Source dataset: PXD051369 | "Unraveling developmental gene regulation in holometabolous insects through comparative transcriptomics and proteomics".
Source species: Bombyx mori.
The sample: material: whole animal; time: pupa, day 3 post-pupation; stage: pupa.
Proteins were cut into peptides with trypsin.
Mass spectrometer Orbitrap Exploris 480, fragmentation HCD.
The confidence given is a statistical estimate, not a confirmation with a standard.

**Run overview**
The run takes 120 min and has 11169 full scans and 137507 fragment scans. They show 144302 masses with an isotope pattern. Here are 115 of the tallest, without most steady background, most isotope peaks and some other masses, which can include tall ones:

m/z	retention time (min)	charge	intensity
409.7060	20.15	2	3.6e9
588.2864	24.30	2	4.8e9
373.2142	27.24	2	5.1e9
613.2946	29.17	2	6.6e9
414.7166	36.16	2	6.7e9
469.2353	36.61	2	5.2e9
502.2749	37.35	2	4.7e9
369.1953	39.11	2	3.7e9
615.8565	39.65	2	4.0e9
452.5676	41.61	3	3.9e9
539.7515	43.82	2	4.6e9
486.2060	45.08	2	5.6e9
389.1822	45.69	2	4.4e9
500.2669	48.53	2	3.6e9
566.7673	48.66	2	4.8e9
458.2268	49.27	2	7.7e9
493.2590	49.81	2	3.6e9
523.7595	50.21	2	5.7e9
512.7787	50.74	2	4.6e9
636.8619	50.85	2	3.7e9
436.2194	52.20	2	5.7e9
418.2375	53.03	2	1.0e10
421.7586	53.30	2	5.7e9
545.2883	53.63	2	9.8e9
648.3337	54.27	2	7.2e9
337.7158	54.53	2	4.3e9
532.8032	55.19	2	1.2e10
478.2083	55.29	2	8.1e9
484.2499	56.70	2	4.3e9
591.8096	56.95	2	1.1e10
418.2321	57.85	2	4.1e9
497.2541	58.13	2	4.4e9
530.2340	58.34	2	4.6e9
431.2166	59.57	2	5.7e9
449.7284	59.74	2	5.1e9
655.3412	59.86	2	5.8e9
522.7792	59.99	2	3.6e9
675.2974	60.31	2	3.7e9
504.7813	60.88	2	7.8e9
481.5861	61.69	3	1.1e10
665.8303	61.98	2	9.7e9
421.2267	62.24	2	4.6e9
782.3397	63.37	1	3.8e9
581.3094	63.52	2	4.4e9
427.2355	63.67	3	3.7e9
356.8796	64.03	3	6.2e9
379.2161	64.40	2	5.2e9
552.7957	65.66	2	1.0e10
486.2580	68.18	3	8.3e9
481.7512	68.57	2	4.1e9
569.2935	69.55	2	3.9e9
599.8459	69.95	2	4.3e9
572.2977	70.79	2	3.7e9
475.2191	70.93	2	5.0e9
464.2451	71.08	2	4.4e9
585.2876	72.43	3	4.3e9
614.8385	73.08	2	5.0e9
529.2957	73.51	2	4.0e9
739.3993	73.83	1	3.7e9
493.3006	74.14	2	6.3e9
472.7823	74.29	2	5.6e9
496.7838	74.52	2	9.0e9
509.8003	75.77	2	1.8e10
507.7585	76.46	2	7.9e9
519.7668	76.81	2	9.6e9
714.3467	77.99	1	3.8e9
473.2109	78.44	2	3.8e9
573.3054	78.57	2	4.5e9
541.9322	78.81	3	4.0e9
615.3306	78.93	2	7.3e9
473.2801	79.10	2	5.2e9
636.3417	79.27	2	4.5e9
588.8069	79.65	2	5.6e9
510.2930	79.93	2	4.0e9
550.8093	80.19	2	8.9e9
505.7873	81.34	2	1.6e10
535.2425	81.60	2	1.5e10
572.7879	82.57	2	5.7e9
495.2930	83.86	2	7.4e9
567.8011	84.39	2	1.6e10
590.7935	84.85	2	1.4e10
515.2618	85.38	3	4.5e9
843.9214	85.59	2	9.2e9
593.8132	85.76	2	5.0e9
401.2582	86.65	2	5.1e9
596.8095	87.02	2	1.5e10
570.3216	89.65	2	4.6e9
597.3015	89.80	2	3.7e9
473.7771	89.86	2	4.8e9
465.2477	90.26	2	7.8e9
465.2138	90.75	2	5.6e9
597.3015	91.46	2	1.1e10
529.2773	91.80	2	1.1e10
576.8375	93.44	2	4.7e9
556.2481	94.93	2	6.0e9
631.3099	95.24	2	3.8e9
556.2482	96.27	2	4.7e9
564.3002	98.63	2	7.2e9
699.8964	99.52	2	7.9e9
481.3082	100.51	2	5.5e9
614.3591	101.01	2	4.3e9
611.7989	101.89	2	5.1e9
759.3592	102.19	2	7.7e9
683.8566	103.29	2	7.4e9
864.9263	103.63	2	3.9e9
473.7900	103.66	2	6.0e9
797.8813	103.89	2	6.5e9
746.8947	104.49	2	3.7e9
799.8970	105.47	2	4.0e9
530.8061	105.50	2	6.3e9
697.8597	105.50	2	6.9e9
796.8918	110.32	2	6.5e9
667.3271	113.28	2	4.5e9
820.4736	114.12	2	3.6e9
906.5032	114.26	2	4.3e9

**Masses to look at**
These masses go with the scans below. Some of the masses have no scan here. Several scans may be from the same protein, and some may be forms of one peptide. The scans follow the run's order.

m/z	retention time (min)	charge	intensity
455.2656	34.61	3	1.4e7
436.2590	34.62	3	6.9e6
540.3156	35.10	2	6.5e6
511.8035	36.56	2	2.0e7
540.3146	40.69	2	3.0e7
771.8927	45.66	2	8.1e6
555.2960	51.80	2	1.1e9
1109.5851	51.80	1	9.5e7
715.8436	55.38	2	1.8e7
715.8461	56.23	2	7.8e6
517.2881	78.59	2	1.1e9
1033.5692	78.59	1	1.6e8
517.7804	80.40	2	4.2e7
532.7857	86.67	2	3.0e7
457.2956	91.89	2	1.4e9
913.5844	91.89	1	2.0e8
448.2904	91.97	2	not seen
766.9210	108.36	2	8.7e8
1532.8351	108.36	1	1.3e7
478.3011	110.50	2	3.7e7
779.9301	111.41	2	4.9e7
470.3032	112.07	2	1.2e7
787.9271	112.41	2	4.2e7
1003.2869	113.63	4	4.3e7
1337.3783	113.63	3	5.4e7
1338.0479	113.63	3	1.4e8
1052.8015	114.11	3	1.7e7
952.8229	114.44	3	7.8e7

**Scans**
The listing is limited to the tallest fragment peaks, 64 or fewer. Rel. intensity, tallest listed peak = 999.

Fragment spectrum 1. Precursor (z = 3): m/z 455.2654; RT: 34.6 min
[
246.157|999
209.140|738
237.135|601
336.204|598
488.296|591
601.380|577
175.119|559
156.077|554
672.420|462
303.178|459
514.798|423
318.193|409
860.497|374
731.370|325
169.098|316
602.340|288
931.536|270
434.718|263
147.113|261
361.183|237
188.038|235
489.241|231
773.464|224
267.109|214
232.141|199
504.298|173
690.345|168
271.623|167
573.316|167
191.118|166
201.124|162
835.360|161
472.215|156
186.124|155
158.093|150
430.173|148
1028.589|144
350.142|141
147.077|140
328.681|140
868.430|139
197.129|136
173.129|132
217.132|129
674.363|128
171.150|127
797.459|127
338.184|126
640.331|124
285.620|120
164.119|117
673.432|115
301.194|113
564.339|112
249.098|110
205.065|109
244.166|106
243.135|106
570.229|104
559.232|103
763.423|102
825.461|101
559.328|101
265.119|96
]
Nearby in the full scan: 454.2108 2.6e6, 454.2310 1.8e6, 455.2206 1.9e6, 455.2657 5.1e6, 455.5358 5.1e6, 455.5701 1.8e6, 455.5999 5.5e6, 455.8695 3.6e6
Peptide matches:
- HVVPASTALK[+57.0215]AGR | 90%
Fragment matches:
158.09 → y1-NH3
169.10 → internal PA
175.12 → y1
197.13 → internal VP
209.14 → a2
217.13 → b4^2
232.14 → y2
237.14 → b2
301.19 → y5^2
303.18 → y3
318.19 → b3-H2O
336.20 → b3
488.30 → y4
504.30 → b5
514.80 → y10^2
573.32 → b6-H2O
601.38 → y5
672.42 → y6
674.36 → b7-H2O
773.46 → y7
860.50 → y8
931.54 → y9
1028.59 → y10

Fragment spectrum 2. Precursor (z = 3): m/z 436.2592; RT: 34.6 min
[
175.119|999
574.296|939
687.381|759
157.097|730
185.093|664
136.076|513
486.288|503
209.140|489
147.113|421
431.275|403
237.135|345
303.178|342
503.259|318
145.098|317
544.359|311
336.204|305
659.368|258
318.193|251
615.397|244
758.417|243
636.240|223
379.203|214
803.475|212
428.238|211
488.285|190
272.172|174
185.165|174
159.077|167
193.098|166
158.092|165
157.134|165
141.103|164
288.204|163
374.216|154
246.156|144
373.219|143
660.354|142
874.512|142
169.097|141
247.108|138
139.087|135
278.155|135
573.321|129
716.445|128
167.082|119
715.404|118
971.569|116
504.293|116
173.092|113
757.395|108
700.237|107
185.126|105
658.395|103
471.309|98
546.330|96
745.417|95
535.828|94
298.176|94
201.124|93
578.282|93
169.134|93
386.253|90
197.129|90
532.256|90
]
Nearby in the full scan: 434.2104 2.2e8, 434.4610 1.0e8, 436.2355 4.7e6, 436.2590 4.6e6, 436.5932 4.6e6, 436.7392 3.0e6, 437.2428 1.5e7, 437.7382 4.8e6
Against scan 1, this peptide measures about 57.02 Da lighter. Shared peaks include that scan's b2, b3, b5, y1 and y3. Moved by the same mass: that scan's y4 to 431.28, y5 to 544.36, y6 to 615.40, y7 to 716.45, y8 to 803.48.
Peptide matches:
- HVVPASTALKAGR | 99%
Fragment matches:
158.09 → y1-NH3
175.12 → y1
209.14 → a2
237.14 → b2
303.18 → y3
318.19 → b3-H2O
336.20 → b3
431.28 → y4
486.29 → y10^2
504.29 → b5
544.36 → y5
573.32 → b6-H2O
615.40 → y6
716.45 → y7
803.48 → y8
874.51 → y9
971.57 → y10

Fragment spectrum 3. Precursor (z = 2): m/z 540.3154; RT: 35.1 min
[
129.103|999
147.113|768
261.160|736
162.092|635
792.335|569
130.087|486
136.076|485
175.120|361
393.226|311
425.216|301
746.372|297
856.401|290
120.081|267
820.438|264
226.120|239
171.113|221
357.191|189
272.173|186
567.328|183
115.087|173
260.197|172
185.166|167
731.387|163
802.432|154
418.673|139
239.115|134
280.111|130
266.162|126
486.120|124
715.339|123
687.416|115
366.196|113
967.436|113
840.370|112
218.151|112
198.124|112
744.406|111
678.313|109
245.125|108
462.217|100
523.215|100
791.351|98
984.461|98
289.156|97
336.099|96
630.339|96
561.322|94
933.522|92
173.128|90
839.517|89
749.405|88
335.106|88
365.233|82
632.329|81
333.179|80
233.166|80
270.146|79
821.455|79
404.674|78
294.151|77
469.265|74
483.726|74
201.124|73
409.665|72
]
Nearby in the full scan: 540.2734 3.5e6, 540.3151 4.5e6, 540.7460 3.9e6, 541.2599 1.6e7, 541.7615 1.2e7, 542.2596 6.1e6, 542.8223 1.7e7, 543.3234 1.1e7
Peptide matches:
- H[+57.0215]VVPASTALK | 60%
- [+57.0215]-HVVPASTALK | 10%
The doubt is over which residue is modified.
Fragment matches, assuming the first:
129.10 → y1-H2O
130.09 → y1-NH3
147.11 → y1
260.20 → y2
266.16 → a2
294.15 → b2
365.23 → a3
366.20 → b7-H2O^2
393.23 → b3
561.32 → b5
630.34 → b6-H2O
687.42 → y7
731.39 → b7-H2O
749.41 → b7
802.43 → b8-H2O
820.44 → b8
933.52 → b9

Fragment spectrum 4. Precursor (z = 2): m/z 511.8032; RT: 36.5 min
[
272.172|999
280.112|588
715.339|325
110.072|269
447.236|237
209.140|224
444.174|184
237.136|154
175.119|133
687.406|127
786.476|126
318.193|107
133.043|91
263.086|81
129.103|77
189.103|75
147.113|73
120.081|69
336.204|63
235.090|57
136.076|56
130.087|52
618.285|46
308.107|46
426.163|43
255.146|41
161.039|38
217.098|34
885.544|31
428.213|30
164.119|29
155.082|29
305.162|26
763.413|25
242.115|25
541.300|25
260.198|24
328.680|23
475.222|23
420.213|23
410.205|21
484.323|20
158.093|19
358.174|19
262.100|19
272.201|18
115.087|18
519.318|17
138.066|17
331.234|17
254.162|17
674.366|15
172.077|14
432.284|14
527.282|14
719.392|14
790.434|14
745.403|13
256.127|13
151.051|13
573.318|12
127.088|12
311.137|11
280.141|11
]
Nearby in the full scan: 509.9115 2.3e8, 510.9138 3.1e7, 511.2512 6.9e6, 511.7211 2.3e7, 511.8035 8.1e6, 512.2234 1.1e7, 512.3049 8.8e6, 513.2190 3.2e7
Relative to scan 2, this peptide measures about 284.16 Da lighter. Shared peaks include that scan's b2 and b3. Shifted by that mass: scan 2's y4 to 147.11 (y1 here), y5 to 260.20 (y2 here), y6 to 331.23 (y3 here), y7 to 432.28 (y4 here), y8 to 519.32 (y5 here).
Peptide matches:
- HVVPASTALK | 99%
Fragment matches:
110.07 → imm. H
129.10 → y1-H2O
130.09 → y1-NH3
147.11 → y1
209.14 → a2
237.14 → b2
260.20 → y2
318.19 → b3-H2O
331.23 → y3
336.20 → b3
428.21 → internal PASTA
432.28 → y4
519.32 → y5
541.30 → internal PASTAL
573.32 → b6-H2O
674.37 → b7-H2O
687.41 → y7
745.40 → b8-H2O
763.41 → b8
786.48 → y8
885.54 → y9

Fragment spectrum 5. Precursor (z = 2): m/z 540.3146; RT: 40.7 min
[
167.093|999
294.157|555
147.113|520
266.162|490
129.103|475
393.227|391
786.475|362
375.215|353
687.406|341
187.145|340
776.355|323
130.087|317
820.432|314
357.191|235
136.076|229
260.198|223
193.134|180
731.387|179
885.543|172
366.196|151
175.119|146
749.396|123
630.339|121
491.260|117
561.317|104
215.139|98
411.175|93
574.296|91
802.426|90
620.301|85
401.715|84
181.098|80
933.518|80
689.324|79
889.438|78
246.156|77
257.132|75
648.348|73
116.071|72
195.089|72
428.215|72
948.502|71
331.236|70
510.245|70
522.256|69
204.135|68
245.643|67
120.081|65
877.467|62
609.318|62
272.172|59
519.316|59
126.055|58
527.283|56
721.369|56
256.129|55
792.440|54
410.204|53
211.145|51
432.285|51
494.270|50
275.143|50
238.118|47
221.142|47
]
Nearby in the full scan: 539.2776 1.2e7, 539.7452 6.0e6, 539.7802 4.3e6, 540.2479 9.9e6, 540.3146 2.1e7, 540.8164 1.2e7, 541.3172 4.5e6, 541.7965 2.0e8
Relative to scan 4, this peptide measures about 57.02 Da heavier. The peaks in common include that scan's y1, y2, y3, y4, y5, y7, y8 and y9. Shifted by that mass: scan 4's b2 to 294.16, b3 to 393.23, b8 to 820.43.
Peptide matches:
- H[+57.0215]VVPASTALK | 85%
Fragment matches:
129.10 → y1-H2O
130.09 → y1-NH3
147.11 → y1
167.09 → a1
238.12 → internal PAS-H2O
256.13 → internal PAS
260.20 → y2
266.16 → a2
294.16 → b2
331.24 → y3
366.20 → b7-H2O^2
375.22 → b3-H2O
393.23 → b3
401.72 → b8-H2O^2
428.22 → internal PASTA
432.29 → y4
519.32 → y5
561.32 → b5
630.34 → b6-H2O
648.35 → b6
687.41 → y7
731.39 → b7-H2O
749.40 → b7
786.48 → y8
792.44 → a8
802.43 → b8-H2O
820.43 → b8
885.54 → y9
933.52 → b9

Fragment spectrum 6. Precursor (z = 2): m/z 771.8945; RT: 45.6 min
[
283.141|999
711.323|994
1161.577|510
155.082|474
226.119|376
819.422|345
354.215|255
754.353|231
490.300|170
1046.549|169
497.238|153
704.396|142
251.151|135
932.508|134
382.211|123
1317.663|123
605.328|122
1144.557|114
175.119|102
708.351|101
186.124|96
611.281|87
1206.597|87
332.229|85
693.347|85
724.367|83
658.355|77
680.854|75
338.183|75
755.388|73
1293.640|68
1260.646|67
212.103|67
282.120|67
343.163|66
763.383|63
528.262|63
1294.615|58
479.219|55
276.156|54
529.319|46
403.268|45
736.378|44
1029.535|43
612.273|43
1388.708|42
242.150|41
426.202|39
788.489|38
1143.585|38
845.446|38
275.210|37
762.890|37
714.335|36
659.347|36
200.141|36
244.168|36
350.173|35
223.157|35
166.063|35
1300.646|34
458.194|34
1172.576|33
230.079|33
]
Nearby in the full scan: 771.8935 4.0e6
Peptide matches:
- [+26.0157]-AGAGVDNIDVDSAGKK | 90%
Fragment matches:
155.08 → b2
186.12 → internal GK
226.12 → b3
230.08 → internal DN
275.21 → y2
283.14 → b4
332.23 → y3
343.16 → internal DNI
354.22 → a5
382.21 → b5
403.27 → y4
490.30 → y5
497.24 → b6
605.33 → y6
611.28 → b7
704.40 → y7
724.37 → b8
762.89 → p-H2O^2
763.38 → p-NH3^2
819.42 → y8
932.51 → y9
1046.55 → y10
1144.56 → y11-NH3
1161.58 → y11
1260.65 → y12
1300.65 → y13-NH3
1317.66 → y13
1388.71 → y14

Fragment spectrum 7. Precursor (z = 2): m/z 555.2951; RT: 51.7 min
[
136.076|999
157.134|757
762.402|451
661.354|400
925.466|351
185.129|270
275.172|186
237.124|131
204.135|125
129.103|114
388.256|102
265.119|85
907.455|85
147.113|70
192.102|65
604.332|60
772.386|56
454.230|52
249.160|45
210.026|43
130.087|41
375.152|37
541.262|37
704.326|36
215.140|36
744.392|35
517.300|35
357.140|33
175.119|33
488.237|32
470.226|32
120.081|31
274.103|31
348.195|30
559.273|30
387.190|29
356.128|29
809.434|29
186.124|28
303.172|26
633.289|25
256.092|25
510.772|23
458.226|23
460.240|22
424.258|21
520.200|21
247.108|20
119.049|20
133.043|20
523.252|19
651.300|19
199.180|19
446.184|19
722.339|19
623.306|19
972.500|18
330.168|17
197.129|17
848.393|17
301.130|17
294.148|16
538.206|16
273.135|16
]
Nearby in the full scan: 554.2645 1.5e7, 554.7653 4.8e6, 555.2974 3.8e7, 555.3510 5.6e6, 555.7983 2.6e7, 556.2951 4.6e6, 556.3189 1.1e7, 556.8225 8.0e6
Peptide matches:
- ALYTGSELAGK | 99%
Fragment matches:
129.10 → y1-H2O
130.09 → y1-NH3
136.08 → imm. Y
147.11 → y1
157.13 → a2
185.13 → b2
186.12 → y2-H2O
204.14 → y2
237.12 → internal YT-CO
247.11 → internal YT-H2O
256.09 → internal GSE-H2O
265.12 → internal YT
274.10 → internal GSE
275.17 → y3
330.17 → internal SEL
348.20 → b3
375.15 → internal TGSE
387.19 → internal GSEL
388.26 → y4
454.23 → y9-H2O^2
510.77 → y10-H2O^2
517.30 → y5
604.33 → y6
661.35 → y7
704.33 → b7-H2O
722.34 → b7
744.39 → y8-H2O
762.40 → y8
907.46 → y9-H2O
925.47 → y9

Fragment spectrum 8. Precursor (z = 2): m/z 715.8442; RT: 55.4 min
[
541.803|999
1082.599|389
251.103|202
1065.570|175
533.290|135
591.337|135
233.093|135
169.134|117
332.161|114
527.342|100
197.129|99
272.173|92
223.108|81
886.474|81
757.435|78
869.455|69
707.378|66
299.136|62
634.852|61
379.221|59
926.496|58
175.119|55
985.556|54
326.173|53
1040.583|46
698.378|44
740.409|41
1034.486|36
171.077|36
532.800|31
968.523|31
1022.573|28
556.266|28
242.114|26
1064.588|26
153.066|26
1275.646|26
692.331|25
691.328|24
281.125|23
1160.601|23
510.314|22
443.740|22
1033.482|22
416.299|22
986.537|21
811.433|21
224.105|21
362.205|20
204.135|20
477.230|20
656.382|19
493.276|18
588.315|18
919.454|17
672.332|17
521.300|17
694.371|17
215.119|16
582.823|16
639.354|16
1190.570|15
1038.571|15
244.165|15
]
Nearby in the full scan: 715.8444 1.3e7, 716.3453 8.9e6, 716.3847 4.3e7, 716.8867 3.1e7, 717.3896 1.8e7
Peptide matches:
- [+42.0106]-AGAGVDNIDVDSAGK | 40%
Fragment matches:
153.07 → b2-H2O
171.08 → b2
204.14 → y2
224.11 → b3-H2O
242.11 → b3
281.13 → b4-H2O
299.14 → b4
362.21 → y4
477.23 → y5
691.33 → y7
1033.48 → y10

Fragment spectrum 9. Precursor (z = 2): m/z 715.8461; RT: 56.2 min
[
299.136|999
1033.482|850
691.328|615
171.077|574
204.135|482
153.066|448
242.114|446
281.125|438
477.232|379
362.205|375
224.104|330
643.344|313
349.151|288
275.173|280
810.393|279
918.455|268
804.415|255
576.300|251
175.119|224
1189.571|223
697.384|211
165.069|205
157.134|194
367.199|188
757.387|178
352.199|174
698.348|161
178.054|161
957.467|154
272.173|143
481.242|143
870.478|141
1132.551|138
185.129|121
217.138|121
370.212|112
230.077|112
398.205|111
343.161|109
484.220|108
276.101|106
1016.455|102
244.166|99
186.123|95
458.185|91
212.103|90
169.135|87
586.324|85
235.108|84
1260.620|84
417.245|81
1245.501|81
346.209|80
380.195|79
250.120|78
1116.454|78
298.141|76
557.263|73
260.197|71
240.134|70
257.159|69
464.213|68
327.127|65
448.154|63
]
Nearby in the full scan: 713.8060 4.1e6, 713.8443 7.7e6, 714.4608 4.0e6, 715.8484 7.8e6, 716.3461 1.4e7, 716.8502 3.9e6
Peptide matches:
- [+42.0106]-AGAGVDNIDVDSAGK | 75%
Fragment matches:
153.07 → b2-H2O
171.08 → b2
186.12 → y2-H2O
204.14 → y2
224.10 → b3-H2O
230.08 → internal DN
242.11 → b3
257.16 → y3-H2O
275.17 → y3
281.13 → b4-H2O
299.14 → b4
343.16 → internal DNI
362.21 → y4
370.21 → a5
380.20 → b5-H2O
398.21 → b5
477.23 → y5
576.30 → y6
691.33 → y7
804.42 → y8
918.46 → y9
1016.46 → y10-NH3
1033.48 → y10
1132.55 → y11
1189.57 → y12
1260.62 → y13

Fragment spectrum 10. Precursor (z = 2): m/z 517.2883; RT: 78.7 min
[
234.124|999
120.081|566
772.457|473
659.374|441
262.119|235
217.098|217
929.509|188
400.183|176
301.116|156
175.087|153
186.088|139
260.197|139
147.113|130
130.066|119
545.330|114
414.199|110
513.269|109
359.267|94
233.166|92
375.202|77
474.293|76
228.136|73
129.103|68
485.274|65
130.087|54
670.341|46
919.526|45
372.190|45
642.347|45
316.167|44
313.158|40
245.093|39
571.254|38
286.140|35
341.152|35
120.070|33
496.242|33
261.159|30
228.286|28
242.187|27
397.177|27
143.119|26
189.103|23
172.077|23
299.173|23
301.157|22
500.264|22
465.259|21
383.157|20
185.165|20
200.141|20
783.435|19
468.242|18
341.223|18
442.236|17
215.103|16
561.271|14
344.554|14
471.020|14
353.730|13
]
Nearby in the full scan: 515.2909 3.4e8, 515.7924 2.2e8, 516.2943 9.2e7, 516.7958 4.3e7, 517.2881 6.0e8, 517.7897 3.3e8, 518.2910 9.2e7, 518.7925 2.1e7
Peptide matches:
- NFINADVLK | 99%
Fragment matches:
120.08 → imm. F
129.10 → y1-H2O
130.09 → y1-NH3
147.11 → y1
186.09 → internal NA
200.14 → internal IN-CO
215.10 → internal DV
228.14 → internal IN
233.17 → internal FI-CO
234.12 → a2
242.19 → y2-H2O
245.09 → b2-NH3
260.20 → y2
261.16 → internal FI
262.12 → b2
286.14 → internal ADV
299.17 → internal INA
301.12 → internal NAD
359.27 → y3
375.20 → b3
400.18 → internal NADV
414.20 → internal INAD
474.29 → y4
545.33 → y5
642.35 → y6-NH3
659.37 → y6
772.46 → y7
919.53 → y8

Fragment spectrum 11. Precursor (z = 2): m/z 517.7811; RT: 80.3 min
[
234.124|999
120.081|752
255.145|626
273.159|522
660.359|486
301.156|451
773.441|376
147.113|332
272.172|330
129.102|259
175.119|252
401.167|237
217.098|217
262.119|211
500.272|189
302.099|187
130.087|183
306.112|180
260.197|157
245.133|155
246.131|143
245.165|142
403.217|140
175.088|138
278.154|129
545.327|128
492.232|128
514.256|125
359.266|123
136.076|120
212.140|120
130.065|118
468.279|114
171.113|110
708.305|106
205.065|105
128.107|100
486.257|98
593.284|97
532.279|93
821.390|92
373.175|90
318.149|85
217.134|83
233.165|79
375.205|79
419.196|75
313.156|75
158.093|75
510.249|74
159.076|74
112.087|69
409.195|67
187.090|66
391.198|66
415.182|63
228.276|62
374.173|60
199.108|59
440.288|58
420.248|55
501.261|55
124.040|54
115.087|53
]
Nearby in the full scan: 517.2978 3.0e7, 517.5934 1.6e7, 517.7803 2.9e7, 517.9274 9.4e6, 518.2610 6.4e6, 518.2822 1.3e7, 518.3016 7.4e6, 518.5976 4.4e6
Compared with scan 10, the neutral mass is about 0.99 Da heavier. Shared peaks include scan 10's b2, b3, y1, y2, y3 and y5. Shifted by that mass: scan 10's y6 to 660.36, y7 to 773.44.
Peptide matches:
- NFIN[+0.9840]ADVLK | 99%
Fragment matches:
120.08 → imm. F
129.10 → y1-H2O
130.09 → y1-NH3
147.11 → y1
234.12 → a2
260.20 → y2
262.12 → b2
302.10 → internal N[+0.9840]AD
359.27 → y3
375.21 → b3
401.17 → internal N[+0.9840]ADV
415.18 → internal IN[+0.9840]AD
545.33 → y5
660.36 → y6
773.44 → y7

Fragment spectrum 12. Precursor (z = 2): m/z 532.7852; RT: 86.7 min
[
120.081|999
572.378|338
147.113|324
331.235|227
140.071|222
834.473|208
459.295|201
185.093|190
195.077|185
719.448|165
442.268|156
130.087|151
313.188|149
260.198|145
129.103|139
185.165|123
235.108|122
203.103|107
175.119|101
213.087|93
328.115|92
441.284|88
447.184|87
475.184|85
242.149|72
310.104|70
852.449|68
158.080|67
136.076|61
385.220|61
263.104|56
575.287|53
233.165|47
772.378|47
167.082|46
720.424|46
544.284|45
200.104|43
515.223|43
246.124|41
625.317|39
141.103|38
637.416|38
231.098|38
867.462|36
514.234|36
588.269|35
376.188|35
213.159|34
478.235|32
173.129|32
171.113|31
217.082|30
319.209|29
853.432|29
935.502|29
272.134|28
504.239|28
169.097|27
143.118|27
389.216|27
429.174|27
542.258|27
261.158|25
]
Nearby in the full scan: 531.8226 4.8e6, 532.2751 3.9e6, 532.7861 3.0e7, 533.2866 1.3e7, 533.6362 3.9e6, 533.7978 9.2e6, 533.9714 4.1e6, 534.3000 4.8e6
Peptide matches:
- ETDFLQALK | 99%
Fragment matches:
120.08 → imm. F
129.10 → y1-H2O
130.09 → y1-NH3
147.11 → y1
200.10 → internal QA
203.10 → a2
213.09 → b2-H2O
217.08 → internal TD
231.10 → b2
233.17 → internal FL-CO
235.11 → internal DF-CO
242.15 → internal LQ
260.20 → y2
261.16 → internal FL
263.10 → internal DF
313.19 → internal LQA
328.12 → b3-H2O
331.24 → y3
376.19 → internal DFL
389.22 → internal FLQ
441.28 → y4-H2O
442.27 → y4-NH3
459.30 → y4
475.18 → b4-H2O
572.38 → y5
588.27 → b5-H2O
719.45 → y6
834.47 → y7

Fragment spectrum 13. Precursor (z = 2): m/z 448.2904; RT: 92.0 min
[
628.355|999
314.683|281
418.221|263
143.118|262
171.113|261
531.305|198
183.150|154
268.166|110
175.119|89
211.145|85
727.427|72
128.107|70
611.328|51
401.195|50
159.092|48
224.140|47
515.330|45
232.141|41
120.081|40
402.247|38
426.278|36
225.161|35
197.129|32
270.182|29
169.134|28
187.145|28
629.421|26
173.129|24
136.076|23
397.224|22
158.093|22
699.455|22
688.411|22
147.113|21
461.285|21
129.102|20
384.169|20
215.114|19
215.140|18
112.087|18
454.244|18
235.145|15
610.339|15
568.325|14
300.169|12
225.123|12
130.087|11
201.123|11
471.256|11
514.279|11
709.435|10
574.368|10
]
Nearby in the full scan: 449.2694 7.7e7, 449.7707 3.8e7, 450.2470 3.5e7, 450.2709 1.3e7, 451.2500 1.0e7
Peptide matches:
- T[-18.0106]LAILGLGR | 40%
Fragment matches:
112.09 → imm. R-NH3
158.09 → y1-NH3
169.13 → a2
175.12 → y1
197.13 → b2
215.11 → y2-NH3
232.14 → y2
268.17 → b3
402.25 → y4
515.33 → y5
699.46 → y7

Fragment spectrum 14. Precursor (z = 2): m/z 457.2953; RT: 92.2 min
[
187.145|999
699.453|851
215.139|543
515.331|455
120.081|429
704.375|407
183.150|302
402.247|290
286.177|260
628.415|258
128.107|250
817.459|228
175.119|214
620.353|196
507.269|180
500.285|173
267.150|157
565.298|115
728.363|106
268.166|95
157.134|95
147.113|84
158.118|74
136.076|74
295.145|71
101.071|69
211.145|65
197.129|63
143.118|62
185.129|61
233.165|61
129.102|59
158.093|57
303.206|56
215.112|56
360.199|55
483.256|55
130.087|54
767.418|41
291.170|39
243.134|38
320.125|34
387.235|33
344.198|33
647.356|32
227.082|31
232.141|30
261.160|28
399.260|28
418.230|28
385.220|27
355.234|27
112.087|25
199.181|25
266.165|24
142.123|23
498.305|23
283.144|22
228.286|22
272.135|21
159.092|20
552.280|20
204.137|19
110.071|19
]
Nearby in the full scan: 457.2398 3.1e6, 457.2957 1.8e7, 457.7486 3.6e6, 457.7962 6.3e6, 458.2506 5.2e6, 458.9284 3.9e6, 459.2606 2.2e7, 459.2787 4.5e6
Peptide matches:
- TLAILGLGR | 99%
Fragment matches:
112.09 → imm. R-NH3
157.13 → internal LA-CO
158.09 → y1-NH3
175.12 → y1
185.13 → internal LA
187.15 → a2
197.13 → b2-H2O
215.11 → y2-NH3
215.14 → b2
232.14 → y2
268.17 → b3-H2O
286.18 → b3
355.23 → internal AILG
385.22 → y4-NH3
399.26 → b4
402.25 → y4
498.31 → y5-NH3
515.33 → y5
628.42 → y6
699.45 → y7
Further peaks fit a co-eluting peptide: FFIFAGGR, 2+, precursor 457.75. Ions: b2 295.15, y4 360.20, y5 507.27, y6 620.35, y7 767.42

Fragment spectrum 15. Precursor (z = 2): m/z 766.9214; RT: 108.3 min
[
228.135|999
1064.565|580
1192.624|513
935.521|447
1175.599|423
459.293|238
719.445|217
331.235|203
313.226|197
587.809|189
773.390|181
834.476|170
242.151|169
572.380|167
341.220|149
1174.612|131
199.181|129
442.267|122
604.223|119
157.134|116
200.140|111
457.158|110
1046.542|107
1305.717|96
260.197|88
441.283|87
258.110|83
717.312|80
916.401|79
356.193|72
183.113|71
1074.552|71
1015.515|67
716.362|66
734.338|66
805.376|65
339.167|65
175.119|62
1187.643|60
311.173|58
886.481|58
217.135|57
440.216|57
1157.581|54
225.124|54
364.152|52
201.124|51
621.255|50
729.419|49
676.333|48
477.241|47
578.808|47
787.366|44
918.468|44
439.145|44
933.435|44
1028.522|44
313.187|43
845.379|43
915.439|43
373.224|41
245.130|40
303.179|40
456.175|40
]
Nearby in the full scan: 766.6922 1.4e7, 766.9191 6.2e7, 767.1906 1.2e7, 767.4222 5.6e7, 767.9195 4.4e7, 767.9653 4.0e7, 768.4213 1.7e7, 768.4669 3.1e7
Compared with scan 12, the neutral mass is about 468.27 Da heavier. The peaks in common include that scan's y2, y3, y4, y5, y6 and y7.
Peptide matches:
- GGLIQETDFLQALK | 99%
Fragment matches:
200.14 → a3
228.14 → b3
242.15 → internal IQ
258.11 → internal QE
260.20 → y2
313.19 → internal LQA
313.23 → y3-H2O
331.24 → y3
341.22 → b4
364.15 → internal TDF
441.28 → y4-H2O
442.27 → y4-NH3
459.29 → y4
572.38 → y5
587.81 → y10-H2O^2
719.45 → y6
834.48 → y7
935.52 → y8
1046.54 → y9-H2O
1064.57 → y9
1074.55 → b10
1174.61 → y10-H2O
1175.60 → y10-NH3
1192.62 → y10
1305.72 → y11

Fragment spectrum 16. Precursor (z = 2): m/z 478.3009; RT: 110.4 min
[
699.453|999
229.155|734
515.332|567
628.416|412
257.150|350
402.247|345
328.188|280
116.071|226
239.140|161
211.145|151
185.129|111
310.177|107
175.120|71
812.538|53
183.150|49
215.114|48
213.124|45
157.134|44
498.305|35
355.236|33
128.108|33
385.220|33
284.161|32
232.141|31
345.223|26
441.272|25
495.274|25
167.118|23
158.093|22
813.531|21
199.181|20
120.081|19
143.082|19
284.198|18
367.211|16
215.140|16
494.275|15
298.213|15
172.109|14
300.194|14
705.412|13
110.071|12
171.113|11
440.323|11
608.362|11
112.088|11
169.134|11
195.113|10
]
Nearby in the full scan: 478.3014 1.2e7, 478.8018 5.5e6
Relative to scan 14, this peptide measures about 42.01 Da heavier. Shared peaks include that scan's y1, y2, y4, y5, y6 and y7. Moved by the same mass: that scan's b2 to 257.15, b3 to 328.19, b4 to 441.27.
Peptide matches:
- [+42.0106]-TLAILGLGR | 85%
Fragment matches:
112.09 → imm. R-NH3
116.07 → a1
157.13 → internal LA-CO
158.09 → y1-NH3
171.11 → internal LG
175.12 → y1
185.13 → internal LA
215.11 → y2-NH3
229.16 → a2
232.14 → y2
239.14 → b2-H2O
257.15 → b2
284.20 → internal ILG
298.21 → internal LAI
300.19 → a3
310.18 → b3-H2O
328.19 → b3
345.22 → y3
355.24 → internal AILG
385.22 → y4-NH3
402.25 → y4
441.27 → b4
498.31 → y5-NH3
515.33 → y5
628.42 → y6
699.45 → y7
812.54 → y8

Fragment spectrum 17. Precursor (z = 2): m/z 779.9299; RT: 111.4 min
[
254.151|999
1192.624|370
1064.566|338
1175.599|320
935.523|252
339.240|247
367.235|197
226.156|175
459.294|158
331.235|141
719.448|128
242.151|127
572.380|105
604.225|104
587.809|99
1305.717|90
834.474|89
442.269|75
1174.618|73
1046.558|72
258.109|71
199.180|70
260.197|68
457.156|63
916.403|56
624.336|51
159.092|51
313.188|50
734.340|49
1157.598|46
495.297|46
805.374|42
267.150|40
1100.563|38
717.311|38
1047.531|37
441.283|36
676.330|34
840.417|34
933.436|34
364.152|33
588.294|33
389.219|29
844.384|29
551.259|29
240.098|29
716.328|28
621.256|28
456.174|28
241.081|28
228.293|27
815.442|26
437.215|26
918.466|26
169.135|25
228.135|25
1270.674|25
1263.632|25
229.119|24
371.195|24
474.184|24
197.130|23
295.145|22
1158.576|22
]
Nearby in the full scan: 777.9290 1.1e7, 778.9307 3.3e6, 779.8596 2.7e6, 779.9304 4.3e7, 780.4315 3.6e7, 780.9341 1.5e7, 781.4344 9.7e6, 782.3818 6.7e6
Compared with scan 15, the neutral mass is about 26.02 Da heavier. The peaks in common include that scan's y4, y5, y6, y7, y8, y9, y10 and y11. Moved by the same mass: that scan's b3 to 254.15, b4 to 367.24, b10 to 1100.56.
Peptide matches:
- [+26.0157]-GGLIQETDFLQALK | 85%
Fragment matches:
226.16 → a3
240.10 → internal QE-H2O
242.15 → internal IQ
254.15 → b3
258.11 → internal QE
260.20 → y2
313.19 → internal LQA
331.24 → y3
339.24 → a4
364.15 → internal TDF
367.24 → b4
371.20 → internal IQE
389.22 → internal FLQ
441.28 → y4-H2O
442.27 → y4-NH3
459.29 → y4
474.18 → internal QETD
495.30 → b5
572.38 → y5
587.81 → y10-H2O^2
624.34 → b6
719.45 → y6
834.47 → y7
840.42 → b8
935.52 → y8
1046.56 → y9-H2O
1047.53 → y9-NH3
1064.57 → y9
1100.56 → b10
1174.62 → y10-H2O
1175.60 → y10-NH3
1192.62 → y10
1305.72 → y11

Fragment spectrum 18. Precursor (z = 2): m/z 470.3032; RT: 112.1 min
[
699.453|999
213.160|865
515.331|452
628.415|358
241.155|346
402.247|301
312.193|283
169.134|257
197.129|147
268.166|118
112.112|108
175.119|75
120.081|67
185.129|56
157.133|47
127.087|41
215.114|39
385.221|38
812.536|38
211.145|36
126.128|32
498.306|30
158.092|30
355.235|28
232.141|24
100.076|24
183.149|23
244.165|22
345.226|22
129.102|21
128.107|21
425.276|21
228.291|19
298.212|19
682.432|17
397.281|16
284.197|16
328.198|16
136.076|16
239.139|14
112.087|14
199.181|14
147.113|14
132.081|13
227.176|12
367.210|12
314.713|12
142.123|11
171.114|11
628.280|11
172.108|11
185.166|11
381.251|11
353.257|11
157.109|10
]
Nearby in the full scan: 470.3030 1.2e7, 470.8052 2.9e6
Relative to scan 14, this peptide measures about 26.02 Da heavier. The peaks in common include that scan's y1, y2, y4, y5, y6 and y7. Moved by the same mass: that scan's b2 to 241.16, b3 to 312.19, b4 to 425.28.
Peptide matches:
- [+26.0157]-TLAILGLGR | 85%
Fragment matches:
100.08 → a1
112.09 → imm. R-NH3
157.11 → y1-H2O
157.13 → internal LA-CO
158.09 → y1-NH3
171.11 → internal LG
175.12 → y1
185.13 → internal LA
199.18 → internal IL-CO
213.16 → a2
215.11 → y2-NH3
227.18 → internal IL
232.14 → y2
241.16 → b2
284.20 → a3
298.21 → internal LAI
312.19 → b3
314.71 → y6^2
328.20 → y3-NH3
345.23 → y3
355.24 → internal AILG
385.22 → y4-NH3
397.28 → a4
402.25 → y4
425.28 → b4
498.31 → y5-NH3
515.33 → y5
628.42 → y6
682.43 → y7-NH3
699.45 → y7
812.54 → y8

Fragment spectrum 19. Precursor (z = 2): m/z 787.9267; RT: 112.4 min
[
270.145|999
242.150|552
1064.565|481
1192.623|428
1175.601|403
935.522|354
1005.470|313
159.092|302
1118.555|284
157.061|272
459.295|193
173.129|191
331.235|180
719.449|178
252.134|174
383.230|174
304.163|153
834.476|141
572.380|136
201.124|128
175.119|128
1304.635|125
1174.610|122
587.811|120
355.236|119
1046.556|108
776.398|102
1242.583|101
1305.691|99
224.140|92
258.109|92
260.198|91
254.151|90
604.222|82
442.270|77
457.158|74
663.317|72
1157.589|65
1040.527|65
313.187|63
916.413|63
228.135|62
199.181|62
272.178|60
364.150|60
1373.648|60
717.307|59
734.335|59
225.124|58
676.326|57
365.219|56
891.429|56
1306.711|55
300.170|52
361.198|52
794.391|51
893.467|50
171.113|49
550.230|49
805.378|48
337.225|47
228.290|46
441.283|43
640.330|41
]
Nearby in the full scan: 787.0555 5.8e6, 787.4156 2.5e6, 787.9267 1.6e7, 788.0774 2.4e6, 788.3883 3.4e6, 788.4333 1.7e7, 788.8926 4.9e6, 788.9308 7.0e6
Relative to scan 15, this peptide measures about 42.01 Da heavier. Recurring here: that scan's y3, y4, y5, y6, y7, y8, y9 and y10. Shifted by that mass: scan 15's b3 to 270.15, b4 to 383.23.
Peptide matches:
- [+42.0106]-GGLIQETDFLQALK | 75%
Fragment matches:
157.06 → b2
171.11 → internal GL
242.15 → a3
252.13 → b3-H2O
258.11 → internal QE
260.20 → y2
270.15 → b3
313.19 → internal LQA
331.24 → y3
355.24 → a4
364.15 → internal TDF
365.22 → b4-H2O
383.23 → b4
441.28 → y4-H2O
442.27 → y4-NH3
459.30 → y4
572.38 → y5
587.81 → y10-H2O^2
640.33 → b6
719.45 → y6
834.48 → y7
935.52 → y8
1046.56 → y9-H2O
1064.57 → y9
1174.61 → y10-H2O
1175.60 → y10-NH3
1192.62 → y10

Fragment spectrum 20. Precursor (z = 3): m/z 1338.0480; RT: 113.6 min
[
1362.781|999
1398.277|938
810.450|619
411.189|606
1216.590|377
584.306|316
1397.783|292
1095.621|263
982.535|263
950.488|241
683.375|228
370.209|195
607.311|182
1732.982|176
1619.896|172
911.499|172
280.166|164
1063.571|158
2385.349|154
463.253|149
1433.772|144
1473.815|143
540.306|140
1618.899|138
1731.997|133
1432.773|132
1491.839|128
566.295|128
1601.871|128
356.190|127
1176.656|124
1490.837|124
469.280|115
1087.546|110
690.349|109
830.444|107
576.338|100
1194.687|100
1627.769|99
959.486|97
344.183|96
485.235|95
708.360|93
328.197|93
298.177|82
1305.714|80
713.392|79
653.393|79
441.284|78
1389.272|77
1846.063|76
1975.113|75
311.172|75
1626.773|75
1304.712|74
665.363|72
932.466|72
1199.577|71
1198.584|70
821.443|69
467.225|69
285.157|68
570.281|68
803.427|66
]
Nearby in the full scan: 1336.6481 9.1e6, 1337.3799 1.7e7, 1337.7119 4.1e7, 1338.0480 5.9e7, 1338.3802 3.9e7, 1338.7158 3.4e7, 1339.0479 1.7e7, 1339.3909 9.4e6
Peptide matches:
- VGGAALDVFEQEPPTDPVTLEIIQQPAVIATPHLGASTK via the M+2 peak | 80%
- VGGAALDVFEQEPPTDPVTLEIIQ[+0.9840]QPAVIATPHLGASTK via the M+1 peak | 15%
Either deamidation, or the instrument picked a heavier isotope.
Fragment matches, assuming the first:
280.17 → internal PVT-H2O
285.16 → b4
298.18 → internal PVT
344.18 → internal TLE
370.21 → internal IQQ
411.19 → internal PPTD
441.28 → a6
463.25 → y5
469.28 → b6
540.31 → internal PVTLE
566.30 → b7-H2O
576.34 → y6
584.31 → b7
607.31 → internal PPTDPV
653.39 → internal PVTLEI
665.36 → b8-H2O
683.38 → b8
713.39 → y7
810.45 → y8
830.44 → b9
911.50 → y9
959.49 → b10
982.54 → y10
1087.55 → b11
1095.62 → y11
1194.69 → y12
1198.58 → b12-H2O
1199.58 → b12-H2O M+1
1216.59 → b12
1362.78 → y14
1389.27 → y27-NH3^2
1397.78 → y27^2
1398.28 → y27^2 M+1
1473.82 → y15-NH3
1490.84 → y15
1491.84 → y15 M+1
1601.87 → y16-NH3
1618.90 → y16
1619.90 → y16 M+1
1626.77 → b16
1627.77 → b16 M+1
1732.00 → y17

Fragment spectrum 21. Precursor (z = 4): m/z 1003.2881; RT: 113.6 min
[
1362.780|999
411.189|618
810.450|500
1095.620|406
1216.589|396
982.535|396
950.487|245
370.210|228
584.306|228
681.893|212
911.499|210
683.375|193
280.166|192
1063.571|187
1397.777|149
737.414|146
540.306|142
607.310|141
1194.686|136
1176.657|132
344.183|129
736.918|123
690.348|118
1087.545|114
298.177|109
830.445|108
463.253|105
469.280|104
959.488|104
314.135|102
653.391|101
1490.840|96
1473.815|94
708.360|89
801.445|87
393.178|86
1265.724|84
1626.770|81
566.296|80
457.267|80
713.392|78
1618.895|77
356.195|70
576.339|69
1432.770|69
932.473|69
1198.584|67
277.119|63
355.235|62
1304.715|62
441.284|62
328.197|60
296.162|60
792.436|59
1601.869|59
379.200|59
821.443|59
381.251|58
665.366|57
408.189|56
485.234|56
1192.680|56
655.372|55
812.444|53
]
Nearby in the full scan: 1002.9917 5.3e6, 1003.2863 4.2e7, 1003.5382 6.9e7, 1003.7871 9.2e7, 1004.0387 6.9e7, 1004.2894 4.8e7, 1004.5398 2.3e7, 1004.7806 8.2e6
Peptide matches:
- VGGAALDVFEQEPPTDPVTLEIIQQPAVIATPHLGASTK | 99%
Fragment matches:
277.12 → internal FE
280.17 → internal PVT-H2O
296.16 → internal PPT
298.18 → internal PVT
314.14 → internal PTD
328.20 → a5
344.18 → internal TLE
355.24 → internal IIQ
356.20 → b5
370.21 → internal IQQ
381.25 → internal PAVI
411.19 → internal PPTD
441.28 → a6
457.27 → internal TLEI
463.25 → y5
469.28 → b6
540.31 → y16^3
566.30 → b7-H2O
576.34 → y6
584.31 → b7
607.31 → internal PPTDPV
653.39 → internal PVTLEI
665.37 → b8-H2O
681.89 → y14^2
683.38 → b8
713.39 → y7
736.92 → y15-H2O^2
737.41 → y15-NH3^2
792.44 → y8-H2O
801.45 → y16-NH3^2
810.45 → y8
830.45 → b9
911.50 → y9
959.49 → b10
982.54 → y10
1087.55 → b11
1095.62 → y11
1192.68 → y23^2
1194.69 → y12
1198.58 → b12-H2O
1216.59 → b12
1265.72 → y13
1362.78 → y14
1397.78 → y27^2
1473.82 → y15-NH3
1490.84 → y15
1601.87 → y16-NH3
1618.90 → y16
1626.77 → b16

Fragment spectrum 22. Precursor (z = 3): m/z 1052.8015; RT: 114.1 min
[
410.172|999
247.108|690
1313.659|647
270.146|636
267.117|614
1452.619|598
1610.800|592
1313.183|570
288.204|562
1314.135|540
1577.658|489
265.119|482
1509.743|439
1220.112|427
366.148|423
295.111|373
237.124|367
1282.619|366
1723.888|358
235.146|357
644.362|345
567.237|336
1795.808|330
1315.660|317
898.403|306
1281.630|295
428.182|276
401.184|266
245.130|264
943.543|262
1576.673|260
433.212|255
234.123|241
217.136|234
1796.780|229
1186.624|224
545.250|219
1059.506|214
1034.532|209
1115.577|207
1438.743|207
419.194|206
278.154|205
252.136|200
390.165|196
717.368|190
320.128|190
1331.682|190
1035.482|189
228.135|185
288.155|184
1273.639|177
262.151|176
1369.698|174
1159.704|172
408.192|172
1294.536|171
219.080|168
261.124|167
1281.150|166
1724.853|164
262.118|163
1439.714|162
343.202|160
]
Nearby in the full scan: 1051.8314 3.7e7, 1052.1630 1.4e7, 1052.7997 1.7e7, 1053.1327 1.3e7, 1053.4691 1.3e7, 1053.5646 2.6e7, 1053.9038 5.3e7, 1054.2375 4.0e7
Peptide matches:
- MYAFGMNIIGFDPFVSADQC[+57.0215]AQFHC[+57.0215]TK via the M+1 peak | 80%
- MYAFGMN[+0.9840]IIGFDPFVSADQC[+57.0215]AQFHC[+57.0215]TK | 10%
Either deamidation, or the instrument picked a heavier isotope.
Fragment matches, assuming the first:
267.12 → a2
295.11 → b2
366.15 → b3
408.19 → y3
545.25 → y4
898.40 → y15^2
1294.54 → y10
1452.62 → y12
1795.81 → y15

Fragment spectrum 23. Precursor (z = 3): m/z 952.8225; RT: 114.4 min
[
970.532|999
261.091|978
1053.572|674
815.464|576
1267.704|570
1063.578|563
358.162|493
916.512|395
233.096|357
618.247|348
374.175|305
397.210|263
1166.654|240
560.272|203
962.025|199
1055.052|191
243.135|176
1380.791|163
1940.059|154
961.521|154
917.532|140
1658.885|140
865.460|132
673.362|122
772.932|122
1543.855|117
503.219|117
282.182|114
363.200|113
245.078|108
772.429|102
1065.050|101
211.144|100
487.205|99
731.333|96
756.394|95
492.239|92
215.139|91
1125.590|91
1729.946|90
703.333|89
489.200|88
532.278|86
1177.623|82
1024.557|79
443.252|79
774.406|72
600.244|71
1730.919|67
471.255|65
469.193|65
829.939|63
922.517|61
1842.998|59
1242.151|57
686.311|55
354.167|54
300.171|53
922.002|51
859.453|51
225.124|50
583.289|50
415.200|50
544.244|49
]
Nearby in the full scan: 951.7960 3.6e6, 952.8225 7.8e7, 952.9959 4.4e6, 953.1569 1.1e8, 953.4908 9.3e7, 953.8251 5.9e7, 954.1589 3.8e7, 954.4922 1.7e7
Peptide matches:
- MELEDIWPLADYITLHTPLIESTR | 99%
Fragment matches:
211.14 → internal PL
215.14 → internal IT
225.12 → internal EL-H2O
233.10 → a2
243.14 → internal EL
245.08 → internal ED
261.09 → b2
282.18 → internal PLA
300.17 → internal IW
358.16 → internal LED
363.20 → y3
374.18 → b3
397.21 → internal PLAD
415.20 → internal DIW
443.25 → internal LIES
487.21 → internal ELED
492.24 → y4
503.22 → b4
544.24 → internal EDIW
560.27 → internal PLADY
618.25 → b5
673.36 → internal PLADYI
703.33 → a6
731.33 → b6
772.43 → y13^2
772.93 → y13^2 M+1
815.46 → y7
829.94 → y14^2
865.46 → y15^2
916.51 → y8
922.00 → y16^2
961.52 → y17-H2O^2
962.03 → y17-NH3^2
970.53 → y17^2
1053.57 → y9
1055.05 → y18-NH3^2
1063.58 → y18^2
1166.65 → y10
1177.62 → y20^2
1242.15 → y21^2
1267.70 → y11
1380.79 → y12
1543.86 → y13
1658.89 → y14
1843.00 → y16
1940.06 → y17

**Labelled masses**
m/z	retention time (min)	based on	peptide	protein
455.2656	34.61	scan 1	HVVPASTALK[+57.0215]AGR	bmphgdh
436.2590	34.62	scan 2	HVVPASTALKAGR	bmphgdh
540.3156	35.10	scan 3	H[+57.0215]VVPASTALK (uncertain)	bmphgdh, if the peptide is right
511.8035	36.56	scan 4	HVVPASTALK	bmphgdh
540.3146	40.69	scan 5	H[+57.0215]VVPASTALK	bmphgdh
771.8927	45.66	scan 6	[+26.0157]-AGAGVDNIDVDSAGKK	bmphgdh
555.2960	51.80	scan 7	ALYTGSELAGK	bmphgdh
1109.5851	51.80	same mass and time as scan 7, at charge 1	ALYTGSELAGK	bmphgdh
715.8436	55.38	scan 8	[+42.0106]-AGAGVDNIDVDSAGK (only a guess)	bmphgdh, if the peptide is right
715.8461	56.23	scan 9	[+42.0106]-AGAGVDNIDVDSAGK (uncertain)	bmphgdh, if the peptide is right
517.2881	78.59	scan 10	NFINADVLK	bmphgdh
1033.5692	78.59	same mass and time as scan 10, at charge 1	NFINADVLK	bmphgdh
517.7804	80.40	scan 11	NFIN[+0.9840]ADVLK	bmphgdh
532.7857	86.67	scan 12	ETDFLQALK	bmphgdh
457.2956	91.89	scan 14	TLAILGLGR	bmphgdh
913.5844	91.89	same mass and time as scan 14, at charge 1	TLAILGLGR	bmphgdh
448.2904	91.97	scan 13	T[-18.0106]LAILGLGR (only a guess)	bmphgdh, if the peptide is right
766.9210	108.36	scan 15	GGLIQETDFLQALK	bmphgdh
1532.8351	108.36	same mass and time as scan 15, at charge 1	GGLIQETDFLQALK	bmphgdh
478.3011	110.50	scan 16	[+42.0106]-TLAILGLGR	bmphgdh
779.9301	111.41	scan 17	[+26.0157]-GGLIQETDFLQALK	bmphgdh
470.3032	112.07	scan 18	[+26.0157]-TLAILGLGR	bmphgdh
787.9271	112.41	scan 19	[+42.0106]-GGLIQETDFLQALK (uncertain)	bmphgdh, if the peptide is right
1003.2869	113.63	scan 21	VGGAALDVFEQEPPTDPVTLEIIQQPAVIATPHLGASTK	bmphgdh
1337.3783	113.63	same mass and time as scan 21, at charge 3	VGGAALDVFEQEPPTDPVTLEIIQQPAVIATPHLGASTK	bmphgdh
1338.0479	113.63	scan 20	VGGAALDVFEQEPPTDPVTLEIIQQPAVIATPHLGASTK via the M+2 peak (uncertain)	bmphgdh
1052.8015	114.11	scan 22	MYAFGMNIIGFDPFVSADQC[+57.0215]AQFHC[+57.0215]TK via the M+1 peak (uncertain)	bmphgdh
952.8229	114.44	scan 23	MELEDIWPLADYITLHTPLIESTR	bmphgdh

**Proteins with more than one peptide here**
- Scans 1, 2, 4, 5, 6, 7, 10, 11, 12, 14, 15, 16, 17, 18, 20, 21, 22 and 23: 11 peptides of D-3-phosphoglycerate dehydrogenase (bmphgdh, H9JRZ9). These scans cover residues 180-195, 224-236, 240-259, 268-327, 341-354 and 358-396 of its 432 residues. Scans 3, 8, 9, 13 and 19 may belong here too.